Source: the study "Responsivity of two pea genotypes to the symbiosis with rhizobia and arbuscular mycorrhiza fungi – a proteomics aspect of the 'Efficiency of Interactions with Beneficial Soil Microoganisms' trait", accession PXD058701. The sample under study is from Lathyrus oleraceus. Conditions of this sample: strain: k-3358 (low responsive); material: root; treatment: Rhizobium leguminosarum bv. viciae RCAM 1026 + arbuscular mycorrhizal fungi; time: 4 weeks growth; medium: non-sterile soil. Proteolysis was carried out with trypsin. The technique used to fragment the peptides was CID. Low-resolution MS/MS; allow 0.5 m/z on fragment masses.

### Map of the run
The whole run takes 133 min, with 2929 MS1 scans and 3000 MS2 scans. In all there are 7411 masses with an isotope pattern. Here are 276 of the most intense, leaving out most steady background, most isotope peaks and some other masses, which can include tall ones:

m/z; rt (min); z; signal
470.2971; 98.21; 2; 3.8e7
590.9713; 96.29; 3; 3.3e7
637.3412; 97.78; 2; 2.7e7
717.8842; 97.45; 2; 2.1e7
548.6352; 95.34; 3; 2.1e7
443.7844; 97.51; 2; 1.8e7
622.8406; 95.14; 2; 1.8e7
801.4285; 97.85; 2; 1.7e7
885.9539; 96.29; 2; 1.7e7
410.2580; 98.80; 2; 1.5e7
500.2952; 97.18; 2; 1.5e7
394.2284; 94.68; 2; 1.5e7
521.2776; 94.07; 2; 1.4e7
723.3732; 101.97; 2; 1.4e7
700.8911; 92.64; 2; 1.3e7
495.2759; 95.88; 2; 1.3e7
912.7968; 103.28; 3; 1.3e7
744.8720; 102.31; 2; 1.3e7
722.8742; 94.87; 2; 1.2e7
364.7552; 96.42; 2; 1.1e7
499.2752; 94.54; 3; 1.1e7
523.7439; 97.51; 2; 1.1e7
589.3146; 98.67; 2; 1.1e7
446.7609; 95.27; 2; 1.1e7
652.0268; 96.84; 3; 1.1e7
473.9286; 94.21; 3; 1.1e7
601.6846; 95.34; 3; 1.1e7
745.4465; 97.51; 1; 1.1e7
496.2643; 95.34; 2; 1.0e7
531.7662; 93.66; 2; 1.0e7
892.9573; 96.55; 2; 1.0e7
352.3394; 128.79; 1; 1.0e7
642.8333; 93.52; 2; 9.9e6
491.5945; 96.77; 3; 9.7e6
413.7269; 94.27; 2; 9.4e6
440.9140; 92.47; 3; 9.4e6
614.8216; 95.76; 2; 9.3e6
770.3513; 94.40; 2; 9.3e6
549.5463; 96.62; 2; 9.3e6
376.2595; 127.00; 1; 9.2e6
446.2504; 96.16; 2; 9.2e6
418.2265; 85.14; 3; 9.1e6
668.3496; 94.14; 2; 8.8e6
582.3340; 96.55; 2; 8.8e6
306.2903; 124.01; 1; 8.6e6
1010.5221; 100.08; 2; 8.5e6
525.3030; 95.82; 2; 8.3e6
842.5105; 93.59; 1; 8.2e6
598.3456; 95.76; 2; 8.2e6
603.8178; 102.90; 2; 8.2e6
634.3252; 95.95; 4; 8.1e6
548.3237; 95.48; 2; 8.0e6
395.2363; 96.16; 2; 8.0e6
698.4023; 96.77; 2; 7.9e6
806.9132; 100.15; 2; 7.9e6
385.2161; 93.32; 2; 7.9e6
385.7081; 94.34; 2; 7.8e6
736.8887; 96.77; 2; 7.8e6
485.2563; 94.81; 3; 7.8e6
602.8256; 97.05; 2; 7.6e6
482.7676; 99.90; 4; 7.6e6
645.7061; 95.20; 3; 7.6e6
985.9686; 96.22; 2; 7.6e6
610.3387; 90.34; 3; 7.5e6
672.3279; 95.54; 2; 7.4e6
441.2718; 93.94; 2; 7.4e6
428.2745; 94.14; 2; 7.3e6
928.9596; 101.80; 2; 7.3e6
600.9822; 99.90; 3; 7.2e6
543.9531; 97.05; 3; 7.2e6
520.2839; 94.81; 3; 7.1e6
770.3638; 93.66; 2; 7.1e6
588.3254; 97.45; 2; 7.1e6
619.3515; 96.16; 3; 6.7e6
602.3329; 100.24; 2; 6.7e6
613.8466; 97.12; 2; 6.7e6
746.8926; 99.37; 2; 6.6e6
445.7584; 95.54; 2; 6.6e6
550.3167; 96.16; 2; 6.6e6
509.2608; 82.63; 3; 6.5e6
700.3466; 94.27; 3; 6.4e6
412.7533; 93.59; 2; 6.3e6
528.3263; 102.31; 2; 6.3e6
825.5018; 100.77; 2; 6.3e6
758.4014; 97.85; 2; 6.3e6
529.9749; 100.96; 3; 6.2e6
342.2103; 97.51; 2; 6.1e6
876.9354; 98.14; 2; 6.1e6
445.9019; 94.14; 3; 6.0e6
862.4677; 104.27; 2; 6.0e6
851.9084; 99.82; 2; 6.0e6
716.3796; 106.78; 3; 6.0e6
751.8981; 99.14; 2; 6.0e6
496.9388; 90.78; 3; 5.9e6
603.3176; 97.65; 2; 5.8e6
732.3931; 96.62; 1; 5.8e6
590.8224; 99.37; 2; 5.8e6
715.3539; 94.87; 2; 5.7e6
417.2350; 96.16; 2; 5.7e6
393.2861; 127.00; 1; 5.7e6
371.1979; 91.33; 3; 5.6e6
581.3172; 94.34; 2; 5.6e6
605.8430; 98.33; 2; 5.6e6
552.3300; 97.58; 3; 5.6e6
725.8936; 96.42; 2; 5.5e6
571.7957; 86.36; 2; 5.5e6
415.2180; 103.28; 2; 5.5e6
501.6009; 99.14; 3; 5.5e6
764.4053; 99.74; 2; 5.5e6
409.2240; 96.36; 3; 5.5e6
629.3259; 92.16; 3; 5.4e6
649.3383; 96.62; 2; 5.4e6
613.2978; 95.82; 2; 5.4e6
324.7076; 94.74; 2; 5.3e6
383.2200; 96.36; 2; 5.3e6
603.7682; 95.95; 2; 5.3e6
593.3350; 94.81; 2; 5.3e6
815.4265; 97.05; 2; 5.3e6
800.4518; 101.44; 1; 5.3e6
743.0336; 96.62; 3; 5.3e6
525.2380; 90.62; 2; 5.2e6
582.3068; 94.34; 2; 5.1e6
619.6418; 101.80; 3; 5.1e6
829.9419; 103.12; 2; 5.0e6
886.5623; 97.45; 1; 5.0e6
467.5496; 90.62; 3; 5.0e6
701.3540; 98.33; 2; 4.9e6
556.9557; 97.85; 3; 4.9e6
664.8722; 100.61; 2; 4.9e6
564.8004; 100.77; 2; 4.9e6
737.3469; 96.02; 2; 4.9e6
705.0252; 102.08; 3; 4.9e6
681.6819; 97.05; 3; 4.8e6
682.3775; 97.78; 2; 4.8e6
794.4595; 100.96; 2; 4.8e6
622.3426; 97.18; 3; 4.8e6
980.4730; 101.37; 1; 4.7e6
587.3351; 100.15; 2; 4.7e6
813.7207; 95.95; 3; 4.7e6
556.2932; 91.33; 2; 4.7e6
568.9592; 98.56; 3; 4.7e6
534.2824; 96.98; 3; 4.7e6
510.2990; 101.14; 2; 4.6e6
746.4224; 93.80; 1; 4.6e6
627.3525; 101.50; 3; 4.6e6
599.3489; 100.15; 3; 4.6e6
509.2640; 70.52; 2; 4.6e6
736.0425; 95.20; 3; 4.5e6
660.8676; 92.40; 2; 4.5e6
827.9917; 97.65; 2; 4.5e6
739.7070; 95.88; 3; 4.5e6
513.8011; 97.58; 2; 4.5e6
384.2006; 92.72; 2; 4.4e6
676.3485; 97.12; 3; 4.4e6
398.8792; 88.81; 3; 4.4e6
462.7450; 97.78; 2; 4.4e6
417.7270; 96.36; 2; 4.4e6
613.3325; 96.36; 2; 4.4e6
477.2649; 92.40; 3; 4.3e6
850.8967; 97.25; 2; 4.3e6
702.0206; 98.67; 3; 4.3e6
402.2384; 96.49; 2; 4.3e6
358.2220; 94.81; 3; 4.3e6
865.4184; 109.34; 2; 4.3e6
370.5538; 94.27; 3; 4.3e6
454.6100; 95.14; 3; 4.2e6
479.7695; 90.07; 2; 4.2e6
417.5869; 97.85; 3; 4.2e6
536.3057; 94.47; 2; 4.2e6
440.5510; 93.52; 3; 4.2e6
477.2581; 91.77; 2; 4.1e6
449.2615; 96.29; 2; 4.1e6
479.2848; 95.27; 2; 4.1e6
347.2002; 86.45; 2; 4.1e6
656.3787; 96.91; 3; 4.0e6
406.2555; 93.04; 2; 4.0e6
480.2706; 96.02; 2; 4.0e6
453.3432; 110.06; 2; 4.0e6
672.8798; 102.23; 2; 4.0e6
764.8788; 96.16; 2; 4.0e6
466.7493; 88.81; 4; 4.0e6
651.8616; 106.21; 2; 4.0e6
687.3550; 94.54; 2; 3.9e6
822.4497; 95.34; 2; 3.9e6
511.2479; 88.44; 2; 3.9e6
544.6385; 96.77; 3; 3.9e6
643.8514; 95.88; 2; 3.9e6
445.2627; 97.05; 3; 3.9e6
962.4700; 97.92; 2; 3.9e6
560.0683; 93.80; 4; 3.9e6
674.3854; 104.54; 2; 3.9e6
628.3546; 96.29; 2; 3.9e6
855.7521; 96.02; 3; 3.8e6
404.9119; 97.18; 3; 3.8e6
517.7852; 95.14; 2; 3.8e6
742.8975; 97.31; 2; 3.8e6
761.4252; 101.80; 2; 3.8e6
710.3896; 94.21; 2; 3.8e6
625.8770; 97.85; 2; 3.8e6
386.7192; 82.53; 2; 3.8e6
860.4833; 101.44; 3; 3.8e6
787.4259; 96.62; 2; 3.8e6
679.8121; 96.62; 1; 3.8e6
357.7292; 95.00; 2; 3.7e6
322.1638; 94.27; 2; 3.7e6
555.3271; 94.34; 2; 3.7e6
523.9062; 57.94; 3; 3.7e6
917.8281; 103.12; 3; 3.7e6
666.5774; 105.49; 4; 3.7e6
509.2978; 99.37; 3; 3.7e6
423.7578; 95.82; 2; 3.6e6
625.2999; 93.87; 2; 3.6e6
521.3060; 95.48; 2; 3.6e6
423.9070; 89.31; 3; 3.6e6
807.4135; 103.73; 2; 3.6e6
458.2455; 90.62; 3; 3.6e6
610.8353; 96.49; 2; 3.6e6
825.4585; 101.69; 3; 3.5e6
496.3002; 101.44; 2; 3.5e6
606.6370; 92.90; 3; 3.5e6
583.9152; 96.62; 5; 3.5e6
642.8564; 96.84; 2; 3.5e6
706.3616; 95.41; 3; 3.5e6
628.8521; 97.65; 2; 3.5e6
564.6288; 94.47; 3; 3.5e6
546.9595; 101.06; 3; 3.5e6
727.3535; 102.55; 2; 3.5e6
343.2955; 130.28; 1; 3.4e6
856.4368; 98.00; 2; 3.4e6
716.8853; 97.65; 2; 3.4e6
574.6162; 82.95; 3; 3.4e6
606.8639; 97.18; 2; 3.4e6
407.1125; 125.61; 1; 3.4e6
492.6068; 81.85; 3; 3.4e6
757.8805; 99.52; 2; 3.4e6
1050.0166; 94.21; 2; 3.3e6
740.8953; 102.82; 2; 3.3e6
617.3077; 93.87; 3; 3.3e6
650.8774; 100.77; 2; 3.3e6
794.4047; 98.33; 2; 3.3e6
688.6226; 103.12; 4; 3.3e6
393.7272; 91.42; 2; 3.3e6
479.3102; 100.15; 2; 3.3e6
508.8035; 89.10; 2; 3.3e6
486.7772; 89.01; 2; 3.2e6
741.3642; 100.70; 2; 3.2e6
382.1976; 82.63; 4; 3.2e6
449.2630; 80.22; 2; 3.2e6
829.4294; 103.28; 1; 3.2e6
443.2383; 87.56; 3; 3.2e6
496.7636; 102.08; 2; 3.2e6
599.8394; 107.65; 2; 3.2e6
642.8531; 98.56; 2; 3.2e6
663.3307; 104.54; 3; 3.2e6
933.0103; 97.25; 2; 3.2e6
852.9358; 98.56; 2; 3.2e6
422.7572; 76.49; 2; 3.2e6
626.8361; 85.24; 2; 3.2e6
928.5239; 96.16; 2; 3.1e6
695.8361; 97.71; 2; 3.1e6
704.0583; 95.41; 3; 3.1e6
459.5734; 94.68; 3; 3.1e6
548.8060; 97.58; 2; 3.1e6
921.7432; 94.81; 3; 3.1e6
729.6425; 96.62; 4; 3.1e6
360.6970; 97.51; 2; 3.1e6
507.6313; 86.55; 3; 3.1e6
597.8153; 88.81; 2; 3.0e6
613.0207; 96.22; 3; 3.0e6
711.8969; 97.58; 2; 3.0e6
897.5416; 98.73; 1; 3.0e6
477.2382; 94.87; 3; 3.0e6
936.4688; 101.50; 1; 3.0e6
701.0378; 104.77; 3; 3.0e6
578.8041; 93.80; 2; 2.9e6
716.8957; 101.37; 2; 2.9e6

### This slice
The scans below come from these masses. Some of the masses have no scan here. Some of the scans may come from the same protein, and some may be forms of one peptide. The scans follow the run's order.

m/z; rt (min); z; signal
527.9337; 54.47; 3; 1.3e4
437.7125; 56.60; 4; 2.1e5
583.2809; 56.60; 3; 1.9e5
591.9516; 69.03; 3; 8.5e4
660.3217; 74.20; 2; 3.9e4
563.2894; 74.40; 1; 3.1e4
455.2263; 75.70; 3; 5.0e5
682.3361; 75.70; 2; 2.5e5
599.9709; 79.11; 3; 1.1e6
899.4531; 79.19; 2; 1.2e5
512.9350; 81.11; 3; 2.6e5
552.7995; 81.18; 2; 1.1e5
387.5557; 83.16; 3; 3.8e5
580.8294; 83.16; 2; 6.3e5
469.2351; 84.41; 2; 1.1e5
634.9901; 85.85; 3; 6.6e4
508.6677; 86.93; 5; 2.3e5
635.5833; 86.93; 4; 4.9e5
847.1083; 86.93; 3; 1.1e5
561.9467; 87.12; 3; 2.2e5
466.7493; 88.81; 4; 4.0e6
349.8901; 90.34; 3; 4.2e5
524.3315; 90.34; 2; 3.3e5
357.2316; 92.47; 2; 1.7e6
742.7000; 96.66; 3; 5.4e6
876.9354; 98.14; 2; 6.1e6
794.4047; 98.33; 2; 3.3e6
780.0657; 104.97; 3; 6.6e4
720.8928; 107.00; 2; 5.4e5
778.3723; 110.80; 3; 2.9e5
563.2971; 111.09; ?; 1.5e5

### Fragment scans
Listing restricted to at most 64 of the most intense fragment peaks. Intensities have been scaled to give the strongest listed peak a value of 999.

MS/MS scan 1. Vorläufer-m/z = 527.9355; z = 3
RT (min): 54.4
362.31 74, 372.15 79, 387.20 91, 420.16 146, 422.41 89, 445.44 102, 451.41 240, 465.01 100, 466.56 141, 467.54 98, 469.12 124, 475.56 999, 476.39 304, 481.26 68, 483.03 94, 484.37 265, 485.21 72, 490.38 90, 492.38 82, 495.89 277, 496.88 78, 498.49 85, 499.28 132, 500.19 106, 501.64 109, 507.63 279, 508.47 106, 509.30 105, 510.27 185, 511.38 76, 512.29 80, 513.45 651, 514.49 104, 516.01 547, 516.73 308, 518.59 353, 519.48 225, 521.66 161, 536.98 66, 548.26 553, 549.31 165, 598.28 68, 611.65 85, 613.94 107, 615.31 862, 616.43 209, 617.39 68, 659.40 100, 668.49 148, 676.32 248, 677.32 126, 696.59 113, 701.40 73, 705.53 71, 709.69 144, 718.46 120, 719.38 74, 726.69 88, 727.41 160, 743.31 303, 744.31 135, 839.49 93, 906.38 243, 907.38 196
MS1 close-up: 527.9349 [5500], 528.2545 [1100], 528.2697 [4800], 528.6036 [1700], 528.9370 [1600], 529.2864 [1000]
Candidate: TERIDQYKGENTK - 99%
Fragment assignments:
362.31  y3
548.26  y5
839.49  y7
420.16  y7 2+
484.37  y8 2+
387.20  b3
615.31  b5
743.31  b6
372.15  b6 2+
906.38  b7
718.46  b12 2+
676.32  y6 or y11 2+
549.31  y5 iso1
616.43  b5 iso1
744.31  b6 iso1

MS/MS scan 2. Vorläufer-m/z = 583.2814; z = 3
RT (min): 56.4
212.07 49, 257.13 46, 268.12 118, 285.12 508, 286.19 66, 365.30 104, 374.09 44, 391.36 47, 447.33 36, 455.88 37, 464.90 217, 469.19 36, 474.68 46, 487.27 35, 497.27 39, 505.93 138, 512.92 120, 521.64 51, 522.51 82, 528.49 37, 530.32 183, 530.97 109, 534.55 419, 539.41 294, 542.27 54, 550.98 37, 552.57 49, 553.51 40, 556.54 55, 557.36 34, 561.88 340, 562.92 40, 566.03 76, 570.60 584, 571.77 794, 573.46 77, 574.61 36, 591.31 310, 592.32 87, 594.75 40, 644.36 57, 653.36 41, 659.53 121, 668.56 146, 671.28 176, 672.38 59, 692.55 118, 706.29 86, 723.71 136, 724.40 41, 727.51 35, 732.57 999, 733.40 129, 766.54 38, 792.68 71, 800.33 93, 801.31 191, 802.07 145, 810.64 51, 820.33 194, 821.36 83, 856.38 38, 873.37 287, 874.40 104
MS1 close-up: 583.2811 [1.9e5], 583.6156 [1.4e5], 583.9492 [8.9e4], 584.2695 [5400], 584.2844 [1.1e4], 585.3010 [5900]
Candidate: FHKEEEKNDPEFAK - 99%
Fragment assignments:
365.30  y3
591.31  y5
706.29  y6
820.33  y7
474.68  y8 2+
539.41  y9 2+
668.56  y11 2+
732.57  y12 2+
285.12  b2
542.27  b4
671.28  b5
800.33  b6
464.90  b7 2+
692.55  b11 2+
530.32  y9-H2O 2+
659.53  y11-H2O 2+
653.36  b5-H2O
512.92  b8-H2O 2+
257.13  a2
534.55  y13 3+ or b13 3+
801.31  b13 2+ or y13 2+
592.32  y5 iso1
672.38  b5 iso1
821.36  y7 iso1

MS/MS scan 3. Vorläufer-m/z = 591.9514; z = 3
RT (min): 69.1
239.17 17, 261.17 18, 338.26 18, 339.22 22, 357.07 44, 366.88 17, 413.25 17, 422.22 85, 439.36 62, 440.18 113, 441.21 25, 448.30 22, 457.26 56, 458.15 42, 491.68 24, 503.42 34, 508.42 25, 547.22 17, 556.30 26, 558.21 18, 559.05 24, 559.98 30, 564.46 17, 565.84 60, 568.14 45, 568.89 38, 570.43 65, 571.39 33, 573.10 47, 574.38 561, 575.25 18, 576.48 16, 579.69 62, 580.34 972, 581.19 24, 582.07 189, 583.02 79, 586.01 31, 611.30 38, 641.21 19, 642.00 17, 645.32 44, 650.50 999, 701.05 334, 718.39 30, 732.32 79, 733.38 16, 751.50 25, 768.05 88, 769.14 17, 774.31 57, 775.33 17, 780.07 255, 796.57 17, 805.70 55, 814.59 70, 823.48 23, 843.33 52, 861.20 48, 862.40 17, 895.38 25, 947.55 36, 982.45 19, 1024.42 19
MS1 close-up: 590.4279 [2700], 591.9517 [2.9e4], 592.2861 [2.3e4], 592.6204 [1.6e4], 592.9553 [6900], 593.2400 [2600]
Candidate: QSGTTPGYSYSAANKNK - 99%
Fragment assignments:
503.42  y4
574.38  y5
645.32  y6
732.32  y7
895.38  y8
448.30  y8 2+
491.68  y9 2+
650.50  y12 2+
701.05  y13 2+
751.50  y14 2+
780.07  y15 2+
823.48  y16 2+
440.18  b9 2+
357.07  b4-NH3
457.26  b5-H2O
611.30  b7-H2O
774.31  b8-H2O
575.25  y5 iso1
733.38  y7 iso1
775.33  b8-H2O iso1

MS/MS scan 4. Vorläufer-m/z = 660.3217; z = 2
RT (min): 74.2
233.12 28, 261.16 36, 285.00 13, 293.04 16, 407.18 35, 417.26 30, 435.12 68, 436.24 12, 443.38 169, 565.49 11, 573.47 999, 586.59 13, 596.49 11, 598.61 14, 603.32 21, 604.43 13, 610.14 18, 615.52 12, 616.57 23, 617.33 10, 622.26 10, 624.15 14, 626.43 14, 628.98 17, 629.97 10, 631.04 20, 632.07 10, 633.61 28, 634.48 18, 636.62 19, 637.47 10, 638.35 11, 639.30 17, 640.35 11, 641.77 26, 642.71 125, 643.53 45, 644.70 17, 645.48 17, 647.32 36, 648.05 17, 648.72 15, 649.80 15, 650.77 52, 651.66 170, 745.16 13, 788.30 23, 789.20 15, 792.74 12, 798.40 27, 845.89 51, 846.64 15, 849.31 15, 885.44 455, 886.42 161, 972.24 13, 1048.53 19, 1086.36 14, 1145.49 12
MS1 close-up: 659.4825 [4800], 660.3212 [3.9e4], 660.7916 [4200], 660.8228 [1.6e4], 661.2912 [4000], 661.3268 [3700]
Candidate: SSPYPGQNSVQR - 99%
Fragment assignments:
603.32  y5
788.30  y7
885.44  y8
443.38  y8 2+
573.47  y10 2+
435.12  b4
417.26  b4-H2O
407.18  a4
436.24  b4 iso1
789.20  y7 iso1
886.42  y8 iso1

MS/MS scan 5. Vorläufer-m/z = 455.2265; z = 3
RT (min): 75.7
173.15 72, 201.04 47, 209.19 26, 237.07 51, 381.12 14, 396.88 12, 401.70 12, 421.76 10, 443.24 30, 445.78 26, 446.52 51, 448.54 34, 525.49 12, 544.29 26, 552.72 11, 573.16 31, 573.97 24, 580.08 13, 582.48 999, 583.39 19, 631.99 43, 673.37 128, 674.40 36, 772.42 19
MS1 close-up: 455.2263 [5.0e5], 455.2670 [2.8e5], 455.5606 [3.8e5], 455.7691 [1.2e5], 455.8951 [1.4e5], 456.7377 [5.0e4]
Candidate: TVNREGYYYAK - 99%
Fragment assignments:
544.29  y4
582.48  y9 2+
631.99  y10 2+
573.16  y9-H2O 2+
173.15  a2
443.24  a4

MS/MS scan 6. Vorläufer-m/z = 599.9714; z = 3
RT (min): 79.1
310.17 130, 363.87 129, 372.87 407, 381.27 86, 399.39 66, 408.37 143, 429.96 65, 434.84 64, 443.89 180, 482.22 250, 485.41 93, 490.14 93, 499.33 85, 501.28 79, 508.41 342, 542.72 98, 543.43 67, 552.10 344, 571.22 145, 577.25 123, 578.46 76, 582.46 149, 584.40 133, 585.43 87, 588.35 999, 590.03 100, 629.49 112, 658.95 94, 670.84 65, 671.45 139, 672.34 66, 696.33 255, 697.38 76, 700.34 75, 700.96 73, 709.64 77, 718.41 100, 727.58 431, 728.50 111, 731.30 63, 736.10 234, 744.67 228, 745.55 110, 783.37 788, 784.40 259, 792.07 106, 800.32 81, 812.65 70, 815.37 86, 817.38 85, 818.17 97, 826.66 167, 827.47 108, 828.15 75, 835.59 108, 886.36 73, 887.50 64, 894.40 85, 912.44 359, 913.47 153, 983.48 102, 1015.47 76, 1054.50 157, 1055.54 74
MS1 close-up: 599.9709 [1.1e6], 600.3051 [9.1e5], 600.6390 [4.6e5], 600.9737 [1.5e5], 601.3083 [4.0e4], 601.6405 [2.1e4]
Candidate: SGAERKDAAESTLTAYK - 99%
Fragment assignments:
310.17  y2
381.27  y3
482.22  y4
696.33  y6
783.37  y7
912.44  y8
983.48  y9
1054.50  y10
727.58  y13 2+
792.07  y14 2+
571.22  y16 3+
501.28  b5
372.87  b7 2+
815.37  b8
408.37  b8 2+
886.36  b9
443.89  b9 2+
1015.47  b10
508.41  b10 2+
658.95  b13 2+
826.66  b16 2+
577.25  y5-H2O
894.40  y8-H2O
434.84  b9-H2O 2+
499.33  b10-H2O 2+
542.72  b11-H2O 2+
700.34  b14-H2O 2+
817.38  b16-H2O 2+
552.10  y15 3+ or b11 2+
697.38  y6 iso1
784.40  y7 iso1
913.47  y8 iso1
1055.54  y10 iso1

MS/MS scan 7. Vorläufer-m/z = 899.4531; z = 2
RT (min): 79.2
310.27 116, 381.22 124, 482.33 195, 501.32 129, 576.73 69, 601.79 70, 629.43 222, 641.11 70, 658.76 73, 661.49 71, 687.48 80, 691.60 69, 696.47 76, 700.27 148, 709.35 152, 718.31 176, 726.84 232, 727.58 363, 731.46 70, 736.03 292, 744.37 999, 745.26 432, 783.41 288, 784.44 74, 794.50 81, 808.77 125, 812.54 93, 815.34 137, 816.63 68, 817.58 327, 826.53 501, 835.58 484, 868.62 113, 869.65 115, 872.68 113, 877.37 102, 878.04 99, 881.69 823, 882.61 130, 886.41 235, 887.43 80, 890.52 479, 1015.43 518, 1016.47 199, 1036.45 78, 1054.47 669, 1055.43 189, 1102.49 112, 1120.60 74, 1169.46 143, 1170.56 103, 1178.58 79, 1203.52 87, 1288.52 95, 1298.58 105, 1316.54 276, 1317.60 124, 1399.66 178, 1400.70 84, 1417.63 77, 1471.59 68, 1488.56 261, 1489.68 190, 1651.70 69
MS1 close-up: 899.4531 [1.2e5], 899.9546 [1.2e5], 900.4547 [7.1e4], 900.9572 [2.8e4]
The same neutral mass as scan 6, at another charge and at about the same time. Shared peaks include that scan's b16 2+, y2, y3, y4, y6, y7, y10 and y13 2+.
Candidate: SGAERKDAAESTLTAYK - 99%
Fragment assignments:
310.27  y2
381.22  y3
482.33  y4
696.47  y6
783.41  y7
1054.47  y10
1169.46  y11
727.58  y13 2+
501.32  b5
629.43  b6
744.37  b7
815.34  b8
886.41  b9
1015.43  b10
1102.49  b11
1203.52  b12
1316.54  b13
658.76  b13 2+
1417.63  b14
709.35  b14 2+
1488.56  b15
1651.70  b16
826.53  b16 2+
1036.45  y10-H2O
718.31  y13-H2O 2+
1298.58  b13-H2O
1399.66  b14-H2O
1471.59  b15-NH3
890.52  precursor-H2O 2+
745.26  b7 iso1
784.44  y7 iso1
887.43  b9 iso1
1016.47  b10 iso1
1055.43  y10 iso1
1170.56  y11 iso1
1317.60  b13 iso1
1400.70  b14-H2O iso1
1489.68  b15 iso1

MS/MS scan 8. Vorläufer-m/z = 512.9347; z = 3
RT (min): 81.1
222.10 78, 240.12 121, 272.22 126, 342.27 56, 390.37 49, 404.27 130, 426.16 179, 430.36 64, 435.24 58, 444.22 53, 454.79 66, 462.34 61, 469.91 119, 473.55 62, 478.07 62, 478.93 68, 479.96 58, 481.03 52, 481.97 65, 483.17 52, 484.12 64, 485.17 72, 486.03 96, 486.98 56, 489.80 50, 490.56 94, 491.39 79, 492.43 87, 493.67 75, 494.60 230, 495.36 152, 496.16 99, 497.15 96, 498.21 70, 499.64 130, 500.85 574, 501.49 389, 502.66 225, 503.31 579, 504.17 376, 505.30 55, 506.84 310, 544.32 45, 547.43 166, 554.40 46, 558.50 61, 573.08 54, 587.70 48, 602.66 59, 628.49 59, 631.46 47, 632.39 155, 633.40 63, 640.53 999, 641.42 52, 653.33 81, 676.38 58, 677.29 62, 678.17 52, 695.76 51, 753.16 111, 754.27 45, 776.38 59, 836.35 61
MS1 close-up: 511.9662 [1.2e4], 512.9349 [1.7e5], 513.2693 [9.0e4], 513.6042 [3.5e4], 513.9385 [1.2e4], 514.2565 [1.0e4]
Candidate: EKGEKEGFEVSVAK - 99%
Fragment assignments:
404.27  y4
503.31  y5
632.39  y6
390.37  y7 2+
836.35  y8
547.43  y10 2+
640.53  y12 2+
444.22  b4
240.12  b2-H2O
426.16  b4-H2O
506.84  precursor-H2O 3+
633.40  y6 iso1

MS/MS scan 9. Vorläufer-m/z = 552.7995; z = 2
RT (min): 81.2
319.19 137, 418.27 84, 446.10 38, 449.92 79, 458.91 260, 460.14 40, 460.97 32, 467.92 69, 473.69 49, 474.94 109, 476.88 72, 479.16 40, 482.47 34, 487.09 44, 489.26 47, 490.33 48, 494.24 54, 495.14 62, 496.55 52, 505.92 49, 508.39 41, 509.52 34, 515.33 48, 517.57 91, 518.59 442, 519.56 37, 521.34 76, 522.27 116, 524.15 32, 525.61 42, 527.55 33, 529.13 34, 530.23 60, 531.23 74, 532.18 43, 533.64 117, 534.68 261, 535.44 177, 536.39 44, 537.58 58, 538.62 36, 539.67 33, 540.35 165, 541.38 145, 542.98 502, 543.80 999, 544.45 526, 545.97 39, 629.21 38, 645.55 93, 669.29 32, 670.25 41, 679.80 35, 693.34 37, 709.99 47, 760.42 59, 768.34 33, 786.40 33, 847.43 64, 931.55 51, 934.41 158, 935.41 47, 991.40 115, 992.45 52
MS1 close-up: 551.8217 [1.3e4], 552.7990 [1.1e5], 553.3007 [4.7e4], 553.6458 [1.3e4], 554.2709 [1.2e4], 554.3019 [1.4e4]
Candidate: IGSSDNIVTAK - 99%
Fragment assignments:
319.19  y3
418.27  y4
645.55  y6
760.42  y7
847.43  y8
934.41  y9
991.40  y10
786.40  b8
458.91  y9-H2O 2+
669.29  b7-H2O
670.25  b7-NH3
768.34  b8-H2O
543.80  precursor-H2O 2+
935.41  y9 iso1
992.45  y10 iso1

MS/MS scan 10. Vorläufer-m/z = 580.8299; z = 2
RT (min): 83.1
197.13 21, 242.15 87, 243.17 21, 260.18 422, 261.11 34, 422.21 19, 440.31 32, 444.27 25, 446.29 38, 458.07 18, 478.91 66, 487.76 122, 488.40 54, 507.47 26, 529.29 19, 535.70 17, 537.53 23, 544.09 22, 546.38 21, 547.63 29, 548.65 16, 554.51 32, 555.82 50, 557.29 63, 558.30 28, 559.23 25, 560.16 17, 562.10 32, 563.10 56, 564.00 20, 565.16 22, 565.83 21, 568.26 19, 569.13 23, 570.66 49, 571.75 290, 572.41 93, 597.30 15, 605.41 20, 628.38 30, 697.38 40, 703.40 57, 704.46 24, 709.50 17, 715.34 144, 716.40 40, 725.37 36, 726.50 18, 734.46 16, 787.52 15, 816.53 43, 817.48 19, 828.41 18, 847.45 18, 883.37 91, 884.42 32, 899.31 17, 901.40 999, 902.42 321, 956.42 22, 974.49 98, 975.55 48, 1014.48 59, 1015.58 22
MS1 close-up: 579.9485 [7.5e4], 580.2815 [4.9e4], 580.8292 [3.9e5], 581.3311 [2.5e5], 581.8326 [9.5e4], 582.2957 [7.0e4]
Candidate: SVGTLKEADLK - 99%
Fragment assignments:
260.18  y2
446.29  y4
703.40  y6
816.53  y7
974.49  y9
487.76  y9 2+
715.34  b7
901.40  b9
1014.48  b10
242.15  y2-H2O
557.29  y5-H2O
956.42  y9-H2O
440.31  b5-H2O
697.38  b7-H2O
883.37  b9-H2O
571.75  precursor-H2O 2+
704.46  y6 iso1
716.40  b7 iso1
817.48  y7 iso1
902.42  b9 iso1
975.55  y9 iso1
1015.58  b10 iso1

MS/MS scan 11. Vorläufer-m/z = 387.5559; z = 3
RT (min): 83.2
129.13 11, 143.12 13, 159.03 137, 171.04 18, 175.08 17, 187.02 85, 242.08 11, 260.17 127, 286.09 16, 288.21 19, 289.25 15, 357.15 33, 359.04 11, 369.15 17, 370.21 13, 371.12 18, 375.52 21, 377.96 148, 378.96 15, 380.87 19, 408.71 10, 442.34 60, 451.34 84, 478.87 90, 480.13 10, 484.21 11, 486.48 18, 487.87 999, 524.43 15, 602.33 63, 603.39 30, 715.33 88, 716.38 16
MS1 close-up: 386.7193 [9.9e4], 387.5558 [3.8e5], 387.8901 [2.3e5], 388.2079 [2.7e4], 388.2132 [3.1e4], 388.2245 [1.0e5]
The same neutral mass as scan 10, at another charge and at about the same time. Recurring here: scan 10's b7, y2 and y9 2+.
Candidate: SVGTLKEADLK - 99%
Fragment assignments:
260.17  y2
487.87  y9 2+
187.02  b2
715.33  b7
451.34  b9 2+
357.15  y3-H2O
478.87  y9-H2O 2+
442.34  b9-H2O 2+
159.03  a2
716.38  b7 iso1

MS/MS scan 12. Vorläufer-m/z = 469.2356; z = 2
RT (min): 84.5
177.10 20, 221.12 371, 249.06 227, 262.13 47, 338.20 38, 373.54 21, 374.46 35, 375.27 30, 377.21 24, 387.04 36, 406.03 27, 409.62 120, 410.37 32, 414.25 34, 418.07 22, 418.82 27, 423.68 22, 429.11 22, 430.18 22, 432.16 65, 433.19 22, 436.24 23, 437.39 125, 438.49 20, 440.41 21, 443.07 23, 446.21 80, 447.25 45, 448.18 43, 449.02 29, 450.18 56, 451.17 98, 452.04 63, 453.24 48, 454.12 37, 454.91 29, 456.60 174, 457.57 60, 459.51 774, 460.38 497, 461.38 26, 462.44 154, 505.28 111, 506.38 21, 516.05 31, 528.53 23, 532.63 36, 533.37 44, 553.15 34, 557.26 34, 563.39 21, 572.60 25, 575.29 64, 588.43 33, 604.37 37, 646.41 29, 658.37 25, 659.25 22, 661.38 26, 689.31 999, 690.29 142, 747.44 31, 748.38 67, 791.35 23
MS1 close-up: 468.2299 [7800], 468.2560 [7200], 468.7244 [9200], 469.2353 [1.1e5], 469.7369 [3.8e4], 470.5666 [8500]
Candidate: TFNEALDK - 99%
Fragment assignments:
262.13  y2
446.21  y4
575.29  y5
689.31  y6
249.06  b2
791.35  b7
557.26  y5-H2O
409.62  y7-H2O 2+
658.37  b6-H2O
221.12  a2
690.29  y6 iso1

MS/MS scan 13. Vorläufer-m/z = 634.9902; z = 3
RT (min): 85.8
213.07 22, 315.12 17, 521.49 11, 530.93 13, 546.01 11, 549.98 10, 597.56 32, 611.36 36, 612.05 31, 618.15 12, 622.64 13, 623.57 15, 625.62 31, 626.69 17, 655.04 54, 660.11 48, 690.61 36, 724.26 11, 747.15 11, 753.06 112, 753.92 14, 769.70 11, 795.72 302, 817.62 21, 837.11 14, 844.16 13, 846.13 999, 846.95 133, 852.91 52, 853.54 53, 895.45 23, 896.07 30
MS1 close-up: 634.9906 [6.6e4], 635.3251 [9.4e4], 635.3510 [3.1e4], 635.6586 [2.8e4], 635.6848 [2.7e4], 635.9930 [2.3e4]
Candidate: IVGEGEGYERPNEGAVVK - 90%
Fragment assignments:
660.11  y12 2+
753.06  y14 2+
817.62  y15 2+
846.13  y16 2+
895.45  y17 2+
597.56  y17 3+
213.07  b2

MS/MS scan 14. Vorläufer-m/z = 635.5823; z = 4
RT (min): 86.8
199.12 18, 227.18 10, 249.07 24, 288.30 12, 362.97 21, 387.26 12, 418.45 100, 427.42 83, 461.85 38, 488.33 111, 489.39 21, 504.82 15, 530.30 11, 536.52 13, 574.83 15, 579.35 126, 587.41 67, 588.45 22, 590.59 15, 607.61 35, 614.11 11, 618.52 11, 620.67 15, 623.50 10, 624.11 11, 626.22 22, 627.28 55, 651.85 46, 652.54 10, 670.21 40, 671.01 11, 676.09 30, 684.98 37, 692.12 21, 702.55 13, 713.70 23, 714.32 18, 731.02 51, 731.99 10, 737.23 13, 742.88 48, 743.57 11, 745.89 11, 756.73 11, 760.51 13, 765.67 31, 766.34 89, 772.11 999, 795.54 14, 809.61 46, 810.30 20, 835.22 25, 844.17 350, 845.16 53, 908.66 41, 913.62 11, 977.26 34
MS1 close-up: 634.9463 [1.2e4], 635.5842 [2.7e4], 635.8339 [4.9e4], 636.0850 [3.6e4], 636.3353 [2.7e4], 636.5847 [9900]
Candidate: IISSIEQKEESRGNDEHVTVIR - 99%
Fragment assignments:
488.33  y4
587.41  y5
362.97  y6 2+
427.42  y7 2+
742.88  y19 3+
772.11  y20 3+
809.61  y21 3+
579.35  b10 2+
844.17  b15 2+
908.66  b16 2+
977.26  b17 2+
418.45  y7-H2O 2+
489.39  y4 iso1
588.45  y5 iso1

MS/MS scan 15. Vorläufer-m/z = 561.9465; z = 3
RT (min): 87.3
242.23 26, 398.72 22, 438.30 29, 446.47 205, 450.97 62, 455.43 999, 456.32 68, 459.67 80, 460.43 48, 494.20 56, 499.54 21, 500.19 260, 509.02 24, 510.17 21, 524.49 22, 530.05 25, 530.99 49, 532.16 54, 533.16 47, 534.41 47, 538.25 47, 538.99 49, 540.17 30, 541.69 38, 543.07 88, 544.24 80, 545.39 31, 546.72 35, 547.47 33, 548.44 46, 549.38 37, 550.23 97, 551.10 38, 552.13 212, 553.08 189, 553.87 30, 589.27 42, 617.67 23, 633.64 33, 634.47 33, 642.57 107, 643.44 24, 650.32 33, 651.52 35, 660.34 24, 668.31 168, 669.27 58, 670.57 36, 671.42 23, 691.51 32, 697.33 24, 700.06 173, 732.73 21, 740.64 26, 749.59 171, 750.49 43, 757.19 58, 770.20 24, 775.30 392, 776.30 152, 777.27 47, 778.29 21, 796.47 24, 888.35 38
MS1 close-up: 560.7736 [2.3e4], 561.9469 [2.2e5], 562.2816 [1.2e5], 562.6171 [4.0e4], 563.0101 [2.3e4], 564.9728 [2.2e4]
Candidate: ADVDMKDIKTEYQK - 99%
Fragment assignments:
438.30  y3
668.31  y5
796.47  y6
455.43  y7 2+
642.57  y10 2+
700.06  y11 2+
749.59  y12 2+
532.16  b5
660.34  b6
775.30  b7
888.35  b8
446.47  y7-H2O 2+
550.23  y4-NH3 or b10-H2O 2+
669.27  y5 iso1
776.30  b7 iso1

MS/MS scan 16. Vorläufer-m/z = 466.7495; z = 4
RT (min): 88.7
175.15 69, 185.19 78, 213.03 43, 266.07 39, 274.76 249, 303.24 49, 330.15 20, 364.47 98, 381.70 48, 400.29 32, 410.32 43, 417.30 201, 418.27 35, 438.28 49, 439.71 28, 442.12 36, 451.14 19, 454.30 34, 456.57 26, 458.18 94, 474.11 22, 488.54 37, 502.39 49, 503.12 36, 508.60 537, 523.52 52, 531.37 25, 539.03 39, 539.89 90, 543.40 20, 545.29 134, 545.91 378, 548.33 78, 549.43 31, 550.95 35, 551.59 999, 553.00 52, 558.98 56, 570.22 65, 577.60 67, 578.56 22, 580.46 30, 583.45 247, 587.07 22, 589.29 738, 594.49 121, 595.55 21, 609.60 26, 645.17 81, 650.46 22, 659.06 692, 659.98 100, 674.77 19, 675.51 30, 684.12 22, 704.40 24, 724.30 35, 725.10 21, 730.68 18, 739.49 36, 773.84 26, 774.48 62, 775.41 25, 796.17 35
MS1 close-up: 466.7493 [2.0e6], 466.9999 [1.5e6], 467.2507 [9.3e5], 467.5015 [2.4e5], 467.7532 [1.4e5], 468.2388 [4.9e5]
Candidate: unidentified

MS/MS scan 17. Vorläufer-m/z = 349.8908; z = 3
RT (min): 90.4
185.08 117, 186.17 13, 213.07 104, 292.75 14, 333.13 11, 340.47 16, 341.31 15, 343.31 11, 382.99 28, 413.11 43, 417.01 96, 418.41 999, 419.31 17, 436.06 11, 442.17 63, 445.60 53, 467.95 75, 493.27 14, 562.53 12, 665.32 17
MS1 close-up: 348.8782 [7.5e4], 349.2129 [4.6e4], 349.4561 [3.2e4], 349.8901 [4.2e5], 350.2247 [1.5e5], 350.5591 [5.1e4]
Candidate: LVAVGYGIKK - 90%
Fragment assignments:
665.32  y6
418.41  y8 2+
467.95  y9 2+
213.07  b2
442.17  b9-H2O 2+
185.08  a2

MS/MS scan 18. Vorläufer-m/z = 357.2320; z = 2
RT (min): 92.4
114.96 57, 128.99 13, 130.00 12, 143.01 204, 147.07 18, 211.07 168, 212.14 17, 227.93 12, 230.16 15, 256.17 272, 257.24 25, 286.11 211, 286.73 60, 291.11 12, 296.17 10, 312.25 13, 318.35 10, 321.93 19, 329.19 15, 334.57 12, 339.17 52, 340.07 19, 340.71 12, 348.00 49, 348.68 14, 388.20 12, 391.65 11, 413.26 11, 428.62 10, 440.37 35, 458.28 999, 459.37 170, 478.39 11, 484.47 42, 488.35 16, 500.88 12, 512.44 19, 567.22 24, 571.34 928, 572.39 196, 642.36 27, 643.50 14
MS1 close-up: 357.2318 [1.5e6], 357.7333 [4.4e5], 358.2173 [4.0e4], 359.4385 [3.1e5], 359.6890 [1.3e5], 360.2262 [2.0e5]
Candidate: AAIPTIK - 70%
Fragment assignments:
458.28  y4
571.34  y5
286.11  y5 2+
642.36  y6
143.01  b2
256.17  b3
567.22  b6
440.37  y4-H2O
114.96  a2
459.37  y4 iso1
572.39  y5 iso1
643.50  y6 iso1

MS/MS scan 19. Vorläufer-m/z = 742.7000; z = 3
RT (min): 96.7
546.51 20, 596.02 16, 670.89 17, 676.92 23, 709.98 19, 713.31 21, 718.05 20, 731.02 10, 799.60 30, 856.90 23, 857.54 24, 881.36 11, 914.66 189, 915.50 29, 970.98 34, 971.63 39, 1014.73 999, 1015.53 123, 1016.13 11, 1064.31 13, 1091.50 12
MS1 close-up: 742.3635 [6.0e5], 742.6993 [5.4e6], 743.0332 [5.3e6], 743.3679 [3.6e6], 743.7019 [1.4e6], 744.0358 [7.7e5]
Candidate: VVSIDDYEDVPAYDEGALKK - 90%
Fragment assignments:
799.60  y14 2+
856.90  y15 2+
914.66  y16 2+
970.98  y17 2+
1014.73  y18 2+
676.92  y18 3+

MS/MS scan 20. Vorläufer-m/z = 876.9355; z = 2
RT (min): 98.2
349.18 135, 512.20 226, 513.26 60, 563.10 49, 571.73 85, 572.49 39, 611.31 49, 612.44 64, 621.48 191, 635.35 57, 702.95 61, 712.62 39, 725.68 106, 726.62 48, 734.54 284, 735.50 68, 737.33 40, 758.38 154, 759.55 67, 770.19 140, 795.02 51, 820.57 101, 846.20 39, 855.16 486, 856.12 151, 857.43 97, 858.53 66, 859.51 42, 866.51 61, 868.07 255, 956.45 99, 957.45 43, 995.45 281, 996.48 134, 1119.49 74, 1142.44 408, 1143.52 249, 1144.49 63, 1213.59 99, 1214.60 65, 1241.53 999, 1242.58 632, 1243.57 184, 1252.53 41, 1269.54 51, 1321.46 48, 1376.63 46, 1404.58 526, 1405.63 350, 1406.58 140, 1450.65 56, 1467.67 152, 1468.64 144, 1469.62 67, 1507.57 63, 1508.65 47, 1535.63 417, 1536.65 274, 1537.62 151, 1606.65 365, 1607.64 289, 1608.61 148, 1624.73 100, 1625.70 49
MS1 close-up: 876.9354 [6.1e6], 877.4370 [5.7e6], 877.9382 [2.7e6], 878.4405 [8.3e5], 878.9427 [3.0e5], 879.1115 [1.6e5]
Candidate: (ac)-ATAPTPREEFVYMAK - 99%
Fragment assignments:
349.18  y3
512.20  y4
611.31  y5
758.38  y6
1269.54  y10
635.35  y10 2+
1467.67  y12
734.54  y12 2+
820.57  y14 2+
737.33  b7
866.51  b8
995.45  b9
1142.44  b10
571.73  b10 2+
1241.53  b11
621.48  b11 2+
1404.58  b12
1535.63  b13
1606.65  b14
1252.53  y10-NH3
1450.65  y12-NH3
1213.59  a11
1376.63  a12
1507.57  a13
868.07  precursor-H2O 2+
513.26  y4 iso1
759.55  y6 iso1
996.48  b9 iso1
1143.52  b10 iso1
1242.58  b11 iso1
1405.63  b12 iso1
1468.64  y12 iso1
1536.65  b13 iso1
1607.64  b14 iso1

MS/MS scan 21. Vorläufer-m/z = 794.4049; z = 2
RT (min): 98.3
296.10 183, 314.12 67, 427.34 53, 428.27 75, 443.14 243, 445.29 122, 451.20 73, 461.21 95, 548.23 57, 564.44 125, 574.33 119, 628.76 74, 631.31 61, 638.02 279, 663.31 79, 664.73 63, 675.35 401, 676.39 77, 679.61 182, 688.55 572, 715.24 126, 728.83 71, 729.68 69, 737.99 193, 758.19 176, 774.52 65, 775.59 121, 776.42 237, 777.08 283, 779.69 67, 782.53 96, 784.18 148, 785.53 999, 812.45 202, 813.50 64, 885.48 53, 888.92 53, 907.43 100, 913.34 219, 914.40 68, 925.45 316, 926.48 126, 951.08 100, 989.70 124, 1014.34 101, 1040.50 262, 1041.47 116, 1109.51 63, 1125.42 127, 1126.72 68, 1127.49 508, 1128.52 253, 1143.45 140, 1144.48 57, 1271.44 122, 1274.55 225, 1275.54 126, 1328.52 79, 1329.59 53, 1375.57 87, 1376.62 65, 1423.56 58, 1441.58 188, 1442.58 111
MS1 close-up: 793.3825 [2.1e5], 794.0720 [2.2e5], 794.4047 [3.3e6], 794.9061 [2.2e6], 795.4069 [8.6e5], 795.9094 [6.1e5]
Candidate: (ac)-AVTFSDLHTEQGIK - 99%
Fragment assignments:
445.29  y4
574.33  y5
675.35  y6
812.45  y7
925.45  y8
1040.50  y9
1127.49  y10
564.44  y10 2+
1274.55  y11
638.02  y11 2+
1375.57  y12
688.55  y12 2+
737.99  y13 2+
314.12  b3
461.21  b4
548.23  b5
663.31  b6
776.42  b7
913.34  b8
1014.34  b9
1143.45  b10
1271.44  b11
1328.52  b12
664.73  b12 2+
1441.58  b13
427.34  y4-H2O
428.27  y4-NH3
907.43  y8-H2O
1109.51  y10-H2O
628.76  y11-H2O 2+
728.83  y13-H2O 2+
296.10  b3-H2O
443.14  b4-H2O
1125.42  b10-H2O
1423.56  b13-H2O
785.53  precursor-H2O 2+
676.39  y6 iso1
813.50  y7 iso1
914.40  b8 iso1
926.48  y8 iso1
1041.47  y9 iso1
1128.52  y10 iso1
1144.48  b10 iso1
1275.54  y11 iso1
1329.59  b12 iso1
1376.62  y12 iso1
1442.58  b13 iso1

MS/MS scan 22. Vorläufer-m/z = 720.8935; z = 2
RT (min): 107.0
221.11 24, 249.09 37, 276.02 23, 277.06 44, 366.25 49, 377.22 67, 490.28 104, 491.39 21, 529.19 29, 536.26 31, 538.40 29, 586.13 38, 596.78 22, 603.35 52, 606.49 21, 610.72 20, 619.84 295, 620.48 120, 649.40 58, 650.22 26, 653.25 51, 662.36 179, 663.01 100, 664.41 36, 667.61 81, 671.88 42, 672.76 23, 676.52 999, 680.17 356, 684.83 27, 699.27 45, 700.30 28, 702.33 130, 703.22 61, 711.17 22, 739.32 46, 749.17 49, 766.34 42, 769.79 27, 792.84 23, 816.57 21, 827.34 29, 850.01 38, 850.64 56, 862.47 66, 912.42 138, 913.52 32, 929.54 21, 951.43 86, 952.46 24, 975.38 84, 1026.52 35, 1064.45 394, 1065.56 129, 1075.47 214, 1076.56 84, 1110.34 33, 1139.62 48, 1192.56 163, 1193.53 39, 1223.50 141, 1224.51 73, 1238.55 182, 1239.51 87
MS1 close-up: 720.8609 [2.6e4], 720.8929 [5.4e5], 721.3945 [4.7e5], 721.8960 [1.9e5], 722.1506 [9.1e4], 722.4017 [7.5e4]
Candidate: TFKLPDPIYYIA - 99%
Fragment assignments:
366.25  y3
529.19  y4
739.32  y6
951.43  y8
1064.45  y9
1192.56  y10
596.78  y10 2+
249.09  b2
377.22  b3
490.28  b4
702.33  b6
912.42  b8
1075.47  b9
1238.55  b10
619.84  b10 2+
676.52  b11 2+
221.11  a2
491.39  b4 iso1
703.22  b6 iso1
913.52  b8 iso1
952.46  y8 iso1
1065.56  y9 iso1
1076.56  b9 iso1
1193.53  y10 iso1
1239.51  b10 iso1

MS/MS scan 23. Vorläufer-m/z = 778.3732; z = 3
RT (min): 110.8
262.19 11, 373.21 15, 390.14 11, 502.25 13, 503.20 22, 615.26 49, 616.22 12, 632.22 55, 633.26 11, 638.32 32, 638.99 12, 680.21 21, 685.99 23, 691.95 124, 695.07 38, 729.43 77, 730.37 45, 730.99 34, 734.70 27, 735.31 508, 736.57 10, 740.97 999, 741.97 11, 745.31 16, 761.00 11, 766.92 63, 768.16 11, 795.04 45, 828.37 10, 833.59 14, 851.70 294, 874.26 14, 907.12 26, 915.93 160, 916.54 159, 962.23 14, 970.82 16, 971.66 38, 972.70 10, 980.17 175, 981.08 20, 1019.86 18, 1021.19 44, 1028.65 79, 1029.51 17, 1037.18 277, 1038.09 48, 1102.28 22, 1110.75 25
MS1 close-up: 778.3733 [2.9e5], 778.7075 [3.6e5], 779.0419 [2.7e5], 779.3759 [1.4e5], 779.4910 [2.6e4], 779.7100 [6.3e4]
Candidate: (ac)-AFNQELEAITQAFSGHGVDEK - 99%
Fragment assignments:
638.32  y12 2+
695.07  y13 2+
795.04  y15 2+
851.70  y16 2+
915.93  y17 2+
980.17  y18 2+
1037.18  y19 2+
691.95  y19 3+
1110.75  y20 2+
740.97  y20 3+
503.20  b4
632.22  b5
907.12  y17-H2O 2+
615.26  b5-NH3
616.22  b5-NH3 iso1
633.26  b5 iso1

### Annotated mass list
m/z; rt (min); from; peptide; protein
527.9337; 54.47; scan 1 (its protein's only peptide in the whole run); TERIDQYKGENTK; FAD/NAD(P)-binding domain-containing protein (A0A9D4VSK9) (rests on one peptide)
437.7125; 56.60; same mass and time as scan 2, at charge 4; FHKEEEKNDPEFAK; Phosphoglycerate kinase (A0A9D5BBA5)
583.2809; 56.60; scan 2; FHKEEEKNDPEFAK; Phosphoglycerate kinase (A0A9D5BBA5)
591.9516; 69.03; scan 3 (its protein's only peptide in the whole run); QSGTTPGYSYSAANKNK; Cytochrome c domain-containing protein (A0A9D4XZX4) (rests on one peptide)
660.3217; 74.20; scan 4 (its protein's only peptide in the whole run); SSPYPGQNSVQR; Purple acid phosphatase (A0A9D5AS75) (rests on one peptide)
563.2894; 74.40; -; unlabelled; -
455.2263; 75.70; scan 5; TVNREGYYYAK; Stem 28 kDa glycoprotein (A0A9D5AXI9)
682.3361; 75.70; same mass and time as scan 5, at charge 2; TVNREGYYYAK; Stem 28 kDa glycoprotein (A0A9D5AXI9)
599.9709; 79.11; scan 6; SGAERKDAAESTLTAYK; 14-3-3 domain-containing protein (A0A9D5B9N7)
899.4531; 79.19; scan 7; SGAERKDAAESTLTAYK; 14-3-3 domain-containing protein (A0A9D5B9N7)
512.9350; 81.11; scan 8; EKGEKEGFEVSVAK; dihydrolipoyl dehydrogenase (A0A9D4X8H0)
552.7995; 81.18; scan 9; IGSSDNIVTAK; dihydrolipoyl dehydrogenase (A0A9D4X8H0)
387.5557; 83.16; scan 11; SVGTLKEADLK; Phosphoglycerate kinase (A0A9D5BBA5)
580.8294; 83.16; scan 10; SVGTLKEADLK; Phosphoglycerate kinase (A0A9D5BBA5)
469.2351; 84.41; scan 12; TFNEALDK; Phosphoglycerate kinase (A0A9D5BBA5)
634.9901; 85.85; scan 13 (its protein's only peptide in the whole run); IVGEGEGYERPNEGAVVK; peptidylprolyl isomerase (A0A9D4XQM5) (rests on one peptide)
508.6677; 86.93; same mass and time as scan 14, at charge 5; IISSIEQKEESRGNDEHVTVIR; 14-3-3 domain-containing protein (A0A9D5B9N7)
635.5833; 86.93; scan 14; IISSIEQKEESRGNDEHVTVIR; 14-3-3 domain-containing protein (A0A9D5B9N7)
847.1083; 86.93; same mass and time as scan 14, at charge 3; IISSIEQKEESRGNDEHVTVIR; 14-3-3 domain-containing protein (A0A9D5B9N7)
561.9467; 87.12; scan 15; ADVDMKDIKTEYQK; Annexin D4 (A0A9D4XJM4)
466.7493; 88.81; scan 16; unlabelled; -
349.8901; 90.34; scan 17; LVAVGYGIKK; Translation elongation factor EF1B beta/delta subunit guanine nucleotide exchange domain-containing protein (A0A9D4Y628)
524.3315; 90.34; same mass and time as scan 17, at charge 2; LVAVGYGIKK; Translation elongation factor EF1B beta/delta subunit guanine nucleotide exchange domain-containing protein (A0A9D4Y628)
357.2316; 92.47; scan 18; AAIPTIK (uncertain); Phosphoglycerate kinase (A0A9D5BBA5), if the peptide is right
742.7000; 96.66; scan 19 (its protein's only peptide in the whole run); VVSIDDYEDVPAYDEGALKK; Cysteine proteinase rd21a (A0A9D4VZG5) (rests on one peptide)
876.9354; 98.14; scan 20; (ac)-ATAPTPREEFVYMAK; 14-3-3 domain-containing protein (A0A9D5B9N7)
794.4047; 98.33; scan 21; (ac)-AVTFSDLHTEQGIK; Translation elongation factor EF1B beta/delta subunit guanine nucleotide exchange domain-containing protein (A0A9D4Y628)
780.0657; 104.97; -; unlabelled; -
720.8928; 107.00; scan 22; TFKLPDPIYYIA; Stem 28 kDa glycoprotein (A0A9D5AXI9)
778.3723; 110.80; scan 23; (ac)-AFNQELEAITQAFSGHGVDEK; Annexin D4 (A0A9D4XJM4)
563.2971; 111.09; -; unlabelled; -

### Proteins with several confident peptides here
- Scans 2, 10, 11 and 12: 3 peptides of Phosphoglycerate kinase (KIW84_010284, A0A9D5BBA5). These scans cover residues 100-110, 217-230 and 401-408 of its 495 residues. Scan 18 may belong here too.
- Scans 5 and 22: 2 peptides of Stem 28 kDa glycoprotein (KIW84_045997, A0A9D5AXI9). These scans cover residues 90-100 and 251-262 of its 262 residues.
- Scans 6, 7, 14 and 20: 3 peptides of 14-3-3 domain-containing protein (KIW84_022222, A0A9D5B9N7). These scans cover residues 41-55, 107-128 and 182-198 of its 300 residues.
- Scans 8 and 9: 2 peptides of dihydrolipoyl dehydrogenase (KIW84_040884, A0A9D4X8H0). These scans cover residues 205-215 and 456-469 of its 566 residues.
- Scans 15 and 23: 2 peptides of Annexin D4 (KIW84_044887, A0A9D4XJM4). These scans cover residues 2-22 and 271-284 of its 314 residues.
- Scans 17 and 21: 2 peptides of Translation elongation factor EF1B beta/delta subunit guanine nucleotide exchange domain-containing protein (KIW84_020638, A0A9D4Y628). These scans cover residues 2-15 and 173-182 of its 224 residues.